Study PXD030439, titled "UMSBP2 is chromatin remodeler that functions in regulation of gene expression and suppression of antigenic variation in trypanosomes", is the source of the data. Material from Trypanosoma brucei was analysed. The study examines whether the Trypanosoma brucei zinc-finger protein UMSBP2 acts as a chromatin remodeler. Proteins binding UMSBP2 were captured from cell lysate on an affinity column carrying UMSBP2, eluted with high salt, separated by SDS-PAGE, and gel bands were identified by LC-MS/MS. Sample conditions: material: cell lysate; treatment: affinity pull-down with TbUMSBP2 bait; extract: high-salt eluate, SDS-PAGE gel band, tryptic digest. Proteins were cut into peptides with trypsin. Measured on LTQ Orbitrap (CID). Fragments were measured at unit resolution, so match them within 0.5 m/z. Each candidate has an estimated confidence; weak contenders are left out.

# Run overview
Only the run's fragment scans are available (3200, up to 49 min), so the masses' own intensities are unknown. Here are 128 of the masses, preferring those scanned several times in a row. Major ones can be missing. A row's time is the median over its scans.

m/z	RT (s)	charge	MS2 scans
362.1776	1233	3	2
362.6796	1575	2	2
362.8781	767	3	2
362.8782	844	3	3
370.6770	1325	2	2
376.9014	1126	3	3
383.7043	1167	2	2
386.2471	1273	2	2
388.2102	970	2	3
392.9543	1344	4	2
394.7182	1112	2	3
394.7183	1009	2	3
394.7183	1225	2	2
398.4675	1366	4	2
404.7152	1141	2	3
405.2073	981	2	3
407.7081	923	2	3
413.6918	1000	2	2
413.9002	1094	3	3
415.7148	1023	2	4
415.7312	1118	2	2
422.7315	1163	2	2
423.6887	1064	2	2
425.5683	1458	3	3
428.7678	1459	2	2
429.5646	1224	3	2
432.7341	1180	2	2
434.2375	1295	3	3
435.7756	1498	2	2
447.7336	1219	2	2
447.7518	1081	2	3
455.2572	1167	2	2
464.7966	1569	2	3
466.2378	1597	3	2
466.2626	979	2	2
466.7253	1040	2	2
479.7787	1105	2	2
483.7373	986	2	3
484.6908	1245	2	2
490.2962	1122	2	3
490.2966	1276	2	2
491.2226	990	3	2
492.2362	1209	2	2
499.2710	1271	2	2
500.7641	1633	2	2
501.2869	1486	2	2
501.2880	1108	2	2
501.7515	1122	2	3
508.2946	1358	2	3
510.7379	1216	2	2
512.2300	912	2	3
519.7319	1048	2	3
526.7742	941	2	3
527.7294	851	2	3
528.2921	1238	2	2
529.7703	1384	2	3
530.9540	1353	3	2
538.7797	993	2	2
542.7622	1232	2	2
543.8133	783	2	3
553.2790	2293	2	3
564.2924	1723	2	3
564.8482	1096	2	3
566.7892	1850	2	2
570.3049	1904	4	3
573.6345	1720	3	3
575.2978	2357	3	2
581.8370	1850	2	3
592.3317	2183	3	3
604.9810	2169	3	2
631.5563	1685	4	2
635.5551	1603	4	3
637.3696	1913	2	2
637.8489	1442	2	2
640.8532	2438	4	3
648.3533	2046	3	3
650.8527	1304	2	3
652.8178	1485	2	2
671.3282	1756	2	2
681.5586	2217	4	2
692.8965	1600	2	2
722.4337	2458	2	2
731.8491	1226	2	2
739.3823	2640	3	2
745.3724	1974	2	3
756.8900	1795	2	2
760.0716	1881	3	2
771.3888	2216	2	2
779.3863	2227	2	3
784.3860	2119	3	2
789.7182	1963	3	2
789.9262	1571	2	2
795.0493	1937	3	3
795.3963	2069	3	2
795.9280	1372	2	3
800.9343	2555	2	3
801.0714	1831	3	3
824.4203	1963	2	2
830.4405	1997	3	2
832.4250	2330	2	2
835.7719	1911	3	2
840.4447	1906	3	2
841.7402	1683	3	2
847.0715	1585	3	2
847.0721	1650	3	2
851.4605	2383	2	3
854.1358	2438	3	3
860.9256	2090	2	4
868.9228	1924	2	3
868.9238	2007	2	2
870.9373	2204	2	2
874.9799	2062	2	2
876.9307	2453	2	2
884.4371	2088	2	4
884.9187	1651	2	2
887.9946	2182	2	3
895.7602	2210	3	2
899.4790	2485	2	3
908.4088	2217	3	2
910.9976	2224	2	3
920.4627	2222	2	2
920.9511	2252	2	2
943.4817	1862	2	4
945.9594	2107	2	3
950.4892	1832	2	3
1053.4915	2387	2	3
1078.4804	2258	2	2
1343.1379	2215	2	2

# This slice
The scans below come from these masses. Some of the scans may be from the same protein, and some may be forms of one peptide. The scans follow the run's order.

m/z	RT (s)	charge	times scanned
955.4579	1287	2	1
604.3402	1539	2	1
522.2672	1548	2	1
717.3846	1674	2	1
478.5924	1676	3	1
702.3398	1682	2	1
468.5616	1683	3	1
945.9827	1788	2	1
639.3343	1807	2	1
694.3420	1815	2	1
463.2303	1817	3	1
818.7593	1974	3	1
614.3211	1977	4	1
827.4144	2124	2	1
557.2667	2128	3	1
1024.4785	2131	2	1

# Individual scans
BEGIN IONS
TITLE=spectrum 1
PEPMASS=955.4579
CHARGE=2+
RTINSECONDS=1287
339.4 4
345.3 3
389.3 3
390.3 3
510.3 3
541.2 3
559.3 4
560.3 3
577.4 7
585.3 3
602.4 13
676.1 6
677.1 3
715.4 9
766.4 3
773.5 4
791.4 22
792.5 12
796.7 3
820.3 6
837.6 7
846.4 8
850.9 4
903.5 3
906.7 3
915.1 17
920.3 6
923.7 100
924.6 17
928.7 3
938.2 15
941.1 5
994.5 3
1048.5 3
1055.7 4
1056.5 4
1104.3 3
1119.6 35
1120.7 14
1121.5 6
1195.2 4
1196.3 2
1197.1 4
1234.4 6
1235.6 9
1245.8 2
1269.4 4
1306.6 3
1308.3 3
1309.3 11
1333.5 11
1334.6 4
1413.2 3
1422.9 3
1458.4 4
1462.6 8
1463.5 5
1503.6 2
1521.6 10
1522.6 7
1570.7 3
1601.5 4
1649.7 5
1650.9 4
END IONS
Candidates, best first:
1. MSTKEVDEQM(ox)LNVQNK | 0.99
Source protein: Tubulin beta chain (TB927.1.2330, Q4GYY6)
Assigned peaks: 1119.6 (y9), 791.4 (b7), 1120.7 (y9 iso1), 602.4 (y5), 792.5 (b7 iso1), 1333.5 (y11), 1521.6 (b13), 715.4 (y6), 1462.6 (y12), 846.4 (y14++), 1522.6 (b13 iso1), 577.4 (b5), 920.3 (b8), 1234.4 (y10), 1463.5 (y12 iso1), 1649.7 (b14), 773.5 (b7-H2O), 1334.6 (y11 iso1), 559.3 (b5-H2O), 903.5 (b8-NH3), 585.3 (y5-NH3), 389.3 (y3), 1048.5 (b9), 1503.6 (b13-H2O)

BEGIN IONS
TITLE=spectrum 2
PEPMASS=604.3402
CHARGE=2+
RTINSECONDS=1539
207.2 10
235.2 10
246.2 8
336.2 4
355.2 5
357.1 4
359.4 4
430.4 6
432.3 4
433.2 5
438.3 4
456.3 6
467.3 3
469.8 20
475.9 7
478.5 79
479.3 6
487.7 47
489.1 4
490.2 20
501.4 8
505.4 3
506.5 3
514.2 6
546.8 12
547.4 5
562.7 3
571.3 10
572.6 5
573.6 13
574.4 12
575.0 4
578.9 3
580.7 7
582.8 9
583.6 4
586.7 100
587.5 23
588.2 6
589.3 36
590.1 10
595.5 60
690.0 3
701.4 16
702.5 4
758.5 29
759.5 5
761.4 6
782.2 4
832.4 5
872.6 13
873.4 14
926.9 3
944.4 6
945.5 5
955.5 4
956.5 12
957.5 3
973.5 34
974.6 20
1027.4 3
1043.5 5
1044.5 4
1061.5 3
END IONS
Candidates, best first:
1. YATNGVTAAIVK | 0.99
Source protein: aspartyl aminopeptidase (Tb03.3K10.500, Q57V45)
Assigned peaks: 478.5 (y10-H2O++), 595.5 (prec-H2O++), 487.7 (y10++), 589.3 (b6-NH3), 973.5 (y10), 758.5 (y8), 490.2 (b5-NH3), 974.6 (y10 iso1), 701.4 (y7), 872.6 (y9), 956.5 (y10-NH3), 235.2 (b2), 207.2 (a2), 246.2 (y2), 501.4 (y5), 761.4 (b8-NH3), 430.4 (y4), 433.2 (b4-NH3), 832.4 (b9-NH3), 759.5 (y8 iso1), 1043.5 (b11-H2O), 432.3 (b4-H2O), 359.4 (y3), 336.2 (b3), 702.5 (y7 iso1), 955.5 (y10-H2O), 957.5 (y10-NH3 iso1), 1061.5 (b11)

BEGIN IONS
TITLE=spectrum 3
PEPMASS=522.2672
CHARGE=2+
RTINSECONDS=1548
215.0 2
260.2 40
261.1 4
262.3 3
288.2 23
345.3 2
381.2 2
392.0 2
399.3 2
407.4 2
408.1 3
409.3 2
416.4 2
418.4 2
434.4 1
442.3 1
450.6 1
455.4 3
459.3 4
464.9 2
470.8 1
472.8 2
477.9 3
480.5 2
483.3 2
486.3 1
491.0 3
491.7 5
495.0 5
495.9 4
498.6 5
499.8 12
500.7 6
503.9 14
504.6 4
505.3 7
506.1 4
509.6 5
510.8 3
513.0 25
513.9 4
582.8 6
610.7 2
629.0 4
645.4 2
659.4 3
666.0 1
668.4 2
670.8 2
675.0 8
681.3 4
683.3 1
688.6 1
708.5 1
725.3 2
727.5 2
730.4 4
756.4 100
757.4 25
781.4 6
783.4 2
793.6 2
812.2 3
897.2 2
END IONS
Candidates, best first: no confident match

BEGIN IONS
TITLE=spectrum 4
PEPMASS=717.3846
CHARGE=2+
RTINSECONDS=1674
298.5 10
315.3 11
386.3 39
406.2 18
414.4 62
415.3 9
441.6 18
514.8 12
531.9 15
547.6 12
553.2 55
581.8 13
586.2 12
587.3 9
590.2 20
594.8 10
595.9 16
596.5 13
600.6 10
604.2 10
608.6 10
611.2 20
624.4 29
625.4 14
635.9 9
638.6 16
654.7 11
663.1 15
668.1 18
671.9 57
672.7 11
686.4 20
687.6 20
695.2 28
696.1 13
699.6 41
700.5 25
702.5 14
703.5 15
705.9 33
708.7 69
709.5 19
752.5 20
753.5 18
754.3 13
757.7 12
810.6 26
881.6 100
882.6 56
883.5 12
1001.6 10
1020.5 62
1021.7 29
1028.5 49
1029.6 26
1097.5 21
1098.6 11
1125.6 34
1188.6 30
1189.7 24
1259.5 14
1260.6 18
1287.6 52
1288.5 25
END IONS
Candidates, best first:
1. RASVPIQEFC(cam)VK | 0.99
Source protein: aspartyl aminopeptidase (Tb03.3K10.500, Q57V45)
Assigned peaks: 881.6 (b8), 708.7 (prec-H2O++), 414.4 (b4), 1020.5 (y8), 882.6 (b8 iso1), 553.2 (y4), 1287.6 (b11), 1028.5 (b9), 386.3 (a4), 1188.6 (b10), 624.4 (b6), 1029.6 (b9 iso1), 810.6 (y6), 1288.5 (b11 iso1), 1189.7 (b10 iso1), 752.5 (b7), 406.2 (y3), 625.4 (b6 iso1), 315.3 (b3), 415.3 (b4 iso1)

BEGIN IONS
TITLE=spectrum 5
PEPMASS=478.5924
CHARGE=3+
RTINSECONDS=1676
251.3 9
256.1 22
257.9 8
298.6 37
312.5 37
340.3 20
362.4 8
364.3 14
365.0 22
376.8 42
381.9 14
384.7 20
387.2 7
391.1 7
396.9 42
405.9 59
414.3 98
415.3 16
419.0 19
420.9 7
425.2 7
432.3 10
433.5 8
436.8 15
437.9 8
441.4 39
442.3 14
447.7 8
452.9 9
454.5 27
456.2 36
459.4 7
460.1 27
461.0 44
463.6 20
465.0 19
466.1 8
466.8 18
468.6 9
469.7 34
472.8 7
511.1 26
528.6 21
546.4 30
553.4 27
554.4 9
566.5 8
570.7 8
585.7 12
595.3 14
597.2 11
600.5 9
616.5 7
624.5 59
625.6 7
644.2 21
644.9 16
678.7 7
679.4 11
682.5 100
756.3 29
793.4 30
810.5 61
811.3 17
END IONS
Same neutral mass as scan 4, in a different charge state and at about the same time. Recurring here: that scan's b4, b6, y4 and y6.
Candidates, best first:
1. RASVPIQEFC(cam)VK | 0.99
Source protein: aspartyl aminopeptidase (Tb03.3K10.500, Q57V45)
Assigned peaks: 682.5 (y5), 414.3 (b4), 810.5 (y6), 624.5 (b6), 405.9 (y6++), 376.8 (b7++), 441.4 (b8++), 312.5 (b6++), 553.4 (y4), 511.1 (y8++), 811.3 (y6 iso1), 415.3 (b4 iso1), 432.3 (b8-H2O++), 554.4 (y4 iso1), 472.8 (prec-H2O+++), 625.6 (b6 iso1)

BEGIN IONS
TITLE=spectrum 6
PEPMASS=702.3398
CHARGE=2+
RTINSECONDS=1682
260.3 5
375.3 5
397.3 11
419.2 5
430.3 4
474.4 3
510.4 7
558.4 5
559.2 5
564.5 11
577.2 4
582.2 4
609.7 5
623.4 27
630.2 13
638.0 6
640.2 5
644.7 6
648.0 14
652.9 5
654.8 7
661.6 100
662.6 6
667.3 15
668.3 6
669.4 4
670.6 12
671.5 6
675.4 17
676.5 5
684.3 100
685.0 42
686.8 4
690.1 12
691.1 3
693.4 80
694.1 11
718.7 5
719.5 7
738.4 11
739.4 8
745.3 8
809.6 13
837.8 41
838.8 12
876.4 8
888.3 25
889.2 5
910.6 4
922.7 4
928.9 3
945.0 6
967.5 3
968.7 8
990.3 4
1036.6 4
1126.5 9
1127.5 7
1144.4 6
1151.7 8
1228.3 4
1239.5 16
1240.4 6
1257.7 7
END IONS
Candidates, best first:
1. EM(ox)C(cam)GTADLLHLK | 0.99
Source protein: aspartyl aminopeptidase (Tb03.3K10.500, Q57V45)
Assigned peaks: 693.4 (prec-H2O++), 623.4 (y5), 1239.5 (b11-H2O), 809.6 (y7), 397.3 (y3), 564.5 (y10++), 738.4 (y6), 1126.5 (b10-H2O), 876.4 (b8-H2O), 1127.5 (b10-H2O iso1), 510.4 (y4), 1240.4 (b11-H2O iso1), 638.0 (y11++), 1144.4 (b10), 419.2 (b3-H2O), 260.3 (y2), 910.6 (y8), 577.2 (b5-H2O), 967.5 (y9)

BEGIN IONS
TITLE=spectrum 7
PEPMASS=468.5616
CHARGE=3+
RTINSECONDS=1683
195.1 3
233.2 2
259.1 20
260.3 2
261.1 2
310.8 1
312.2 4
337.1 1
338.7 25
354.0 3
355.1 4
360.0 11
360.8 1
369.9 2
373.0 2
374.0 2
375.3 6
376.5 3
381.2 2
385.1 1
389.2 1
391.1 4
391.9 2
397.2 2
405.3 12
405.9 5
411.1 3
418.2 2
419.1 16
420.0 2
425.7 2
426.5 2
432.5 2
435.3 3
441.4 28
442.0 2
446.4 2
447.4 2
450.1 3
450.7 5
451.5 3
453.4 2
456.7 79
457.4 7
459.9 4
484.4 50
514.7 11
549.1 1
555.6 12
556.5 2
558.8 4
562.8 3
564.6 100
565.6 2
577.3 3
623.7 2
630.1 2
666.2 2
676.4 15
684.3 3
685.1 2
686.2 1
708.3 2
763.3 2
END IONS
Candidates, best first:
1. EM(ox)C(cam)GTADLLHLK | 0.99
Source protein: aspartyl aminopeptidase (Tb03.3K10.500, Q57V45)
Assigned peaks: 564.6 (y10++), 484.4 (y9++), 259.1 (b2-H2O), 419.1 (b3-H2O), 555.6 (y10-H2O++ or y10-NH3++), 405.3 (y7++), 369.9 (y6++), 397.2 (y3), 420.0 (b3-H2O iso1)

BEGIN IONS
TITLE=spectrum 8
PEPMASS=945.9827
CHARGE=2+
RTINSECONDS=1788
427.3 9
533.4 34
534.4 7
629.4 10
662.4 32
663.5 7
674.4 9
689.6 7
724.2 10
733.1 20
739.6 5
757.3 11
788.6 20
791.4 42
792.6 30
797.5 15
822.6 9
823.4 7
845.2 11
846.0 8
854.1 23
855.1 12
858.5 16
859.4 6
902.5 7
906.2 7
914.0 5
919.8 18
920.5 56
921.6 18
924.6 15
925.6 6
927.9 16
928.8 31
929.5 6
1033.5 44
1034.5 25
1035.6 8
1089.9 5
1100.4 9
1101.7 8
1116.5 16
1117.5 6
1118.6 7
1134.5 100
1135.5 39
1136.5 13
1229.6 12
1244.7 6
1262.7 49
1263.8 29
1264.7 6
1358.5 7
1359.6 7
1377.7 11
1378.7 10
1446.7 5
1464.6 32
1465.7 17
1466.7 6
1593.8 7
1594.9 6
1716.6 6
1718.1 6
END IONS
Candidates, best first:
1. ALLESDKTLEEENMIR | 0.99
Source protein: aspartyl aminopeptidase (Tb03.3K10.500, Q57V45)
Assigned peaks: 1134.5 (y9), 920.5 (y7), 1262.7 (y10), 1033.5 (y8), 791.4 (y6), 1135.5 (y9 iso1), 533.4 (y4), 1464.6 (y12), 662.4 (y5), 1263.8 (y10 iso1), 1034.5 (y8 iso1), 854.1 (y14++), 788.6 (y13-H2O++), 733.1 (y12++), 921.6 (y7 iso1), 1465.7 (y12 iso1), 858.5 (b8), 1116.5 (y9-H2O), 797.5 (y13++), 1229.6 (b11), 1377.7 (y11), 757.3 (b7), 1378.7 (y11 iso1), 629.4 (b6), 427.3 (b4), 902.5 (y7-H2O), 534.4 (y4 iso1), 663.5 (y5 iso1), 689.6 (y11++), 1593.8 (y13), 1244.7 (y10-H2O), 859.4 (b8 iso1), 1594.9 (y13 iso1), 1446.7 (y12-H2O)

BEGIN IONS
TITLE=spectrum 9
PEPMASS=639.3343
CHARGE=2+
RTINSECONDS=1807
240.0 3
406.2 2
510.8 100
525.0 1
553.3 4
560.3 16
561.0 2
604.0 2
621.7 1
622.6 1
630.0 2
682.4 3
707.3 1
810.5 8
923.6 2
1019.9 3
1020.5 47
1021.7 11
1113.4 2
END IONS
Relative to scan 4, this peptide measures about 156.10 Da lighter. The peaks in common include that scan's y3, y4, y6 and y8.
Candidates, best first:
1. ASVPIQEFC(cam)VK | 0.99
Source protein: aspartyl aminopeptidase (Tb03.3K10.500, Q57V45)
Assigned peaks: 510.8 (y8++), 1020.5 (y8), 560.3 (y9++), 1021.7 (y8 iso1), 810.5 (y6), 553.3 (y4), 240.0 (b3-H2O), 682.4 (y5), 406.2 (y3), 707.3 (b7-H2O)

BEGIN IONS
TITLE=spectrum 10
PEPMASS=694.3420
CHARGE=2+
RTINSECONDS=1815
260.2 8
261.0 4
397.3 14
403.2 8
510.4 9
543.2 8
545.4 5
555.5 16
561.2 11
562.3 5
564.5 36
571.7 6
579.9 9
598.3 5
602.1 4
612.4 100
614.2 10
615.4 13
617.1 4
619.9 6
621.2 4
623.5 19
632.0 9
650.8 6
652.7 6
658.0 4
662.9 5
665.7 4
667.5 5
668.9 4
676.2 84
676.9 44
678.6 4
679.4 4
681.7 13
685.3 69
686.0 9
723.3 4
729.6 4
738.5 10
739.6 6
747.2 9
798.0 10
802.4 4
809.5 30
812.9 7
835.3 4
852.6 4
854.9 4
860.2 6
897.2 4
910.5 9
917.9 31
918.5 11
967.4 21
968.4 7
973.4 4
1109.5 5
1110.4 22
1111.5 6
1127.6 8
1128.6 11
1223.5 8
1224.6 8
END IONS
Against scan 6, the neutral mass is about 16.00 Da lighter. Shared peaks include scan 6's y2, y3, y4, y5, y6, y7, y8 and y10++. Moved by the same mass: scan 6's b10 to 1128.6.
Candidates, best first:
1. EMC(cam)GTADLLHLK | 0.99
Source protein: aspartyl aminopeptidase (Tb03.3K10.500, Q57V45)
Assigned peaks: 685.3 (prec-H2O++), 564.5 (y10++), 809.5 (y7), 623.5 (y5), 555.5 (y10-H2O++), 397.3 (y3), 1128.6 (b10), 561.2 (b5-H2O), 738.5 (y6), 747.2 (b7-H2O), 910.5 (y8), 510.4 (y4), 1127.6 (y10), 403.2 (b3-H2O), 1223.5 (b11-H2O), 260.2 (y2), 739.6 (y6 iso1), 562.3 (b5-H2O iso1), 973.4 (b9-H2O)

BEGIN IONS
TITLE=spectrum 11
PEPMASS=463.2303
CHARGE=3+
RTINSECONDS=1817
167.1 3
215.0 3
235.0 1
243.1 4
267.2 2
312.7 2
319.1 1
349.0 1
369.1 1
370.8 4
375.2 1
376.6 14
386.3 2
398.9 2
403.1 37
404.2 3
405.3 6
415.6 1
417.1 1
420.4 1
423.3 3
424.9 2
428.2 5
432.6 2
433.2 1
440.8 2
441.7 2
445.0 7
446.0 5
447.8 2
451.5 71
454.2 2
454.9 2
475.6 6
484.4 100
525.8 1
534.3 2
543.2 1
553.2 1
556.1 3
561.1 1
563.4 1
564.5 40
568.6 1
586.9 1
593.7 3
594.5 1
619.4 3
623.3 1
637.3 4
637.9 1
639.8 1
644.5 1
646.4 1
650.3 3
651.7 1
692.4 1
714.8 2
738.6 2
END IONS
Compared with scan 7, the neutral mass is about 15.99 Da lighter. Recurring here: scan 7's y7++, y9++ and y10++.
Candidates, best first:
1. EMC(cam)GTADLLHLK | 0.90
Source protein: aspartyl aminopeptidase (Tb03.3K10.500, Q57V45)
Assigned peaks: 484.4 (y9++), 564.5 (y10++), 403.1 (b3-H2O), 376.6 (y10+++), 405.3 (y7++), 404.2 (b3-H2O iso1), 650.3 (b6)

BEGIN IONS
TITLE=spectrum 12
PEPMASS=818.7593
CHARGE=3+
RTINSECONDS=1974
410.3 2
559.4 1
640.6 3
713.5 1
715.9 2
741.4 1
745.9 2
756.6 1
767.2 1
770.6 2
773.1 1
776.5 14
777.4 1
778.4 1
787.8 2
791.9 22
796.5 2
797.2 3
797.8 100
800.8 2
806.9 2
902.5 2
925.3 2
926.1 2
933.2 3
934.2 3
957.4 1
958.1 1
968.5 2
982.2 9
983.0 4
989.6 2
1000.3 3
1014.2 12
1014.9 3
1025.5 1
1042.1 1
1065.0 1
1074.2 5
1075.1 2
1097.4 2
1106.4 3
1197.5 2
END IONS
Candidates, best first:
1. LREQYPDRIM(ox)M(ox)TFSIIPSPK | 0.90
Source protein: Tubulin beta chain (TB927.1.2330, Q4GYY6)
Assigned peaks: 776.5 (y13++), 1014.2 (b16++), 1106.4 (b18++), 902.5 (b7)

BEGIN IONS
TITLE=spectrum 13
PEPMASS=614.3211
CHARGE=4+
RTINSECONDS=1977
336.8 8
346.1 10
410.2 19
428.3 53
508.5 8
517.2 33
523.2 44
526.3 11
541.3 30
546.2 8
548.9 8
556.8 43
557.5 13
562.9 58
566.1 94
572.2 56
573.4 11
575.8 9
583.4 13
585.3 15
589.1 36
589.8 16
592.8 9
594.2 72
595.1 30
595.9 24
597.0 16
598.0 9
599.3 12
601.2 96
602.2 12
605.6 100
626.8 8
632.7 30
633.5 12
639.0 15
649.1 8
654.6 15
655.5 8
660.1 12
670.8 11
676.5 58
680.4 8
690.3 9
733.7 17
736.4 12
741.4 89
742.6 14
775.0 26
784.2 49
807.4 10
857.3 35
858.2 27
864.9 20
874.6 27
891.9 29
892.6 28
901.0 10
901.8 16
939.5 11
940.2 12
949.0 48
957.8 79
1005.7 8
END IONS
Candidates, best first:
1. LREQYPDRIM(ox)M(ox)TFSIIPSPK | 0.90
Source protein: Tubulin beta chain (TB927.1.2330, Q4GYY6)
Assigned peaks: 601.2 (b14+++), 741.4 (y7), 957.8 (b15++), 676.5 (b16+++), 572.2 (b13+++), 428.3 (y4), 784.2 (b12++), 523.2 (b12+++), 556.8 (y14+++), 589.1 (y15+++), 857.3 (b13++), 541.3 (y5), 410.2 (y4-H2O), 733.7 (b11++), 654.6 (y6), 742.6 (y7 iso1), 660.1 (b10++), 901.0 (b14++), 690.3 (b5), 655.5 (y6 iso1)

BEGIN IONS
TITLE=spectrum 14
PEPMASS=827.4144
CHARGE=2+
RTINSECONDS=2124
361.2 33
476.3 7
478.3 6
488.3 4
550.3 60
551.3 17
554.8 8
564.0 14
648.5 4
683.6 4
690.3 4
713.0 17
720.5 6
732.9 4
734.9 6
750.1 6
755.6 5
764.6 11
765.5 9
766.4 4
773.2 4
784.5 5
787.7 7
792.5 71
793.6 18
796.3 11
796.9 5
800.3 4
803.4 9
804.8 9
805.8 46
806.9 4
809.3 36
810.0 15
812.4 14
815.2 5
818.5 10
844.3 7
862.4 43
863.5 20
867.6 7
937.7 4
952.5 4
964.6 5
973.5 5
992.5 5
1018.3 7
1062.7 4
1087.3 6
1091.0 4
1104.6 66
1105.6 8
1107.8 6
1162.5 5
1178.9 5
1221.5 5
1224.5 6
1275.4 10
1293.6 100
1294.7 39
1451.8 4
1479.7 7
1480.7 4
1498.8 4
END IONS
Candidates, best first:
1. SVLIDLEPGTMDSVR with a sodium ion in place of a proton (+21.982 Da); the site is not settled | 0.40
Source protein: Tubulin beta chain (TB927.1.2330, Q4GYY6), if the peptide is right
Assigned peaks: 1293.6 (b12), 792.5 (b7), 1104.6 (y10), 550.3 (b5), 862.4 (y8), 1294.7 (b12 iso1), 361.2 (y3), 863.5 (y8 iso1), 793.6 (b7 iso1), 551.3 (b5 iso1), 818.5 (prec-H2O++), 1105.6 (y10 iso1), 1479.7 (b14), 476.3 (y4), 1224.5 (y11-NH3), 973.5 (y9-H2O), 1451.8 (a14), 690.3 (y6-H2O), 1480.7 (b14 iso1)

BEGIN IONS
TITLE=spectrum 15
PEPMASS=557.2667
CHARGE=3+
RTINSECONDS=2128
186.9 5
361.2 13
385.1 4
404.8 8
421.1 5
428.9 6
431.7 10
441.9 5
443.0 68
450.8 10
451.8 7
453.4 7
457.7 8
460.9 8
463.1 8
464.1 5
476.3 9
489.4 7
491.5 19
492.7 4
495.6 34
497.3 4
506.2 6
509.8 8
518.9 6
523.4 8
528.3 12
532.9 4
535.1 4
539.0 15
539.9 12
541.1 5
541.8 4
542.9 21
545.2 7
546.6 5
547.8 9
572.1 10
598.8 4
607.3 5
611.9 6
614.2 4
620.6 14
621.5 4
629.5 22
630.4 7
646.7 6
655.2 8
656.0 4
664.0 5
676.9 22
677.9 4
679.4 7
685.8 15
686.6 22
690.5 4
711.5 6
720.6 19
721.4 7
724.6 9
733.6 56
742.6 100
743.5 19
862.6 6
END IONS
Candidates, best first:
1. SVLIDLEPGTMDSVR with a calcium ion in place of two protons (+37.947 Da); the site is not settled | 0.90
Source protein: Tubulin beta chain (TB927.1.2330, Q4GYY6)
Assigned peaks: 742.6 (y13++), 733.6 (y13-H2O++), 676.9 (y12-H2O++), 629.5 (y11++), 685.8 (y12++), 361.2 (y3), 528.3 (b5), 431.7 (y8++), 572.1 (y10++), 476.3 (y4), 404.8 (b7++), 655.2 (b12++), 607.3 (y5)

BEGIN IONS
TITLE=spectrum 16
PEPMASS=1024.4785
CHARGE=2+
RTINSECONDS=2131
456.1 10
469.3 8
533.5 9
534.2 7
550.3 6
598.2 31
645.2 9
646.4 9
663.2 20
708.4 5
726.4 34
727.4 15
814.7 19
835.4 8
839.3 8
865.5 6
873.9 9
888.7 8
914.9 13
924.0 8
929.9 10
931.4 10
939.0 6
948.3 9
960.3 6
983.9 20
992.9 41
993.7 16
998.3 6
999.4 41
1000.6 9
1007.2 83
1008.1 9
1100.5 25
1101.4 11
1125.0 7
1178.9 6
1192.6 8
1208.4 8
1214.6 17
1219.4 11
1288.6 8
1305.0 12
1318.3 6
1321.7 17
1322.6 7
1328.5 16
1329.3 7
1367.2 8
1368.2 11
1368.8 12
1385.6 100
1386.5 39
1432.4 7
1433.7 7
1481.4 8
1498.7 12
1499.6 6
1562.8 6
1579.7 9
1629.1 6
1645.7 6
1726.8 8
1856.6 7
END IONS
Candidates, best first:
1. MAVTFIGNNTC(cam)IQEM(ox)FR | 0.99
Source protein: Tubulin beta chain (TB927.1.2330, Q4GYY6)
Assigned peaks: 1385.6 (y11), 999.4 (y7), 1386.5 (y11 iso1), 726.4 (y5), 598.2 (y4), 1100.5 (y8), 663.2 (b6), 1214.6 (y9), 1328.5 (y10), 727.4 (y5 iso1), 1498.7 (y12), 1101.4 (y8 iso1), 931.4 (b9-NH3), 873.9 (y14++), 1579.7 (b14), 1000.6 (y7 iso1), 469.3 (y3), 839.3 (y6), 1192.6 (b11-NH3), 1726.8 (b15), 1322.6 (b12), 1499.6 (y12 iso1), 550.3 (b5), 1645.7 (y13), 1562.8 (b14-NH3), 708.4 (y5-H2O)

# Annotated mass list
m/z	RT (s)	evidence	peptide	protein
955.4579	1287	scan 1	MSTKEVDEQM(ox)LNVQNK	Tubulin beta chain (Q4GYY6)
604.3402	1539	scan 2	YATNGVTAAIVK	Tb03.3K10.500
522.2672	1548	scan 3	unassigned	-
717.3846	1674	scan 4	RASVPIQEFC(cam)VK	Tb03.3K10.500
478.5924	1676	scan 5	RASVPIQEFC(cam)VK	Tb03.3K10.500
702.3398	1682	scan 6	EM(ox)C(cam)GTADLLHLK	Tb03.3K10.500
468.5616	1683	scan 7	EM(ox)C(cam)GTADLLHLK	Tb03.3K10.500
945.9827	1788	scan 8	ALLESDKTLEEENMIR	Tb03.3K10.500
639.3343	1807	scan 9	ASVPIQEFC(cam)VK	Tb03.3K10.500
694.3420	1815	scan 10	EMC(cam)GTADLLHLK	Tb03.3K10.500
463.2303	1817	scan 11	EMC(cam)GTADLLHLK	Tb03.3K10.500
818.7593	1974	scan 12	LREQYPDRIM(ox)M(ox)TFSIIPSPK	Tubulin beta chain (Q4GYY6)
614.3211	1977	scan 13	LREQYPDRIM(ox)M(ox)TFSIIPSPK	Tubulin beta chain (Q4GYY6)
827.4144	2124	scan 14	SVLIDLEPGTMDSVR with a sodium ion in place of a proton (+21.982 Da) (unlocalised) (only a guess)	Tubulin beta chain (Q4GYY6), if the peptide is right
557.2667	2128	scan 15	SVLIDLEPGTMDSVR, carrying a calcium ion in place of two protons (+37.947 Da) at an undetermined site	Tubulin beta chain (Q4GYY6)
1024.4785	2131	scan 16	MAVTFIGNNTC(cam)IQEM(ox)FR	Tubulin beta chain (Q4GYY6)

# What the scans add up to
- Scans 1, 12, 13, 15 and 16: 4 peptides of Tubulin beta chain (TB927.1.2330, Q4GYY6). These scans cover residues 63-77, 155-174, 321-336 and 363-379 of its 442 residues. Scan 14 may belong here too.
- Scans 2, 4, 5, 6, 7, 8, 9, 10 and 11: 5 peptides of aspartyl aminopeptidase (Tb03.3K10.500, Q57V45). These scans cover residues 260-275, 360-371, 376-387 and 423-434 of its 451 residues.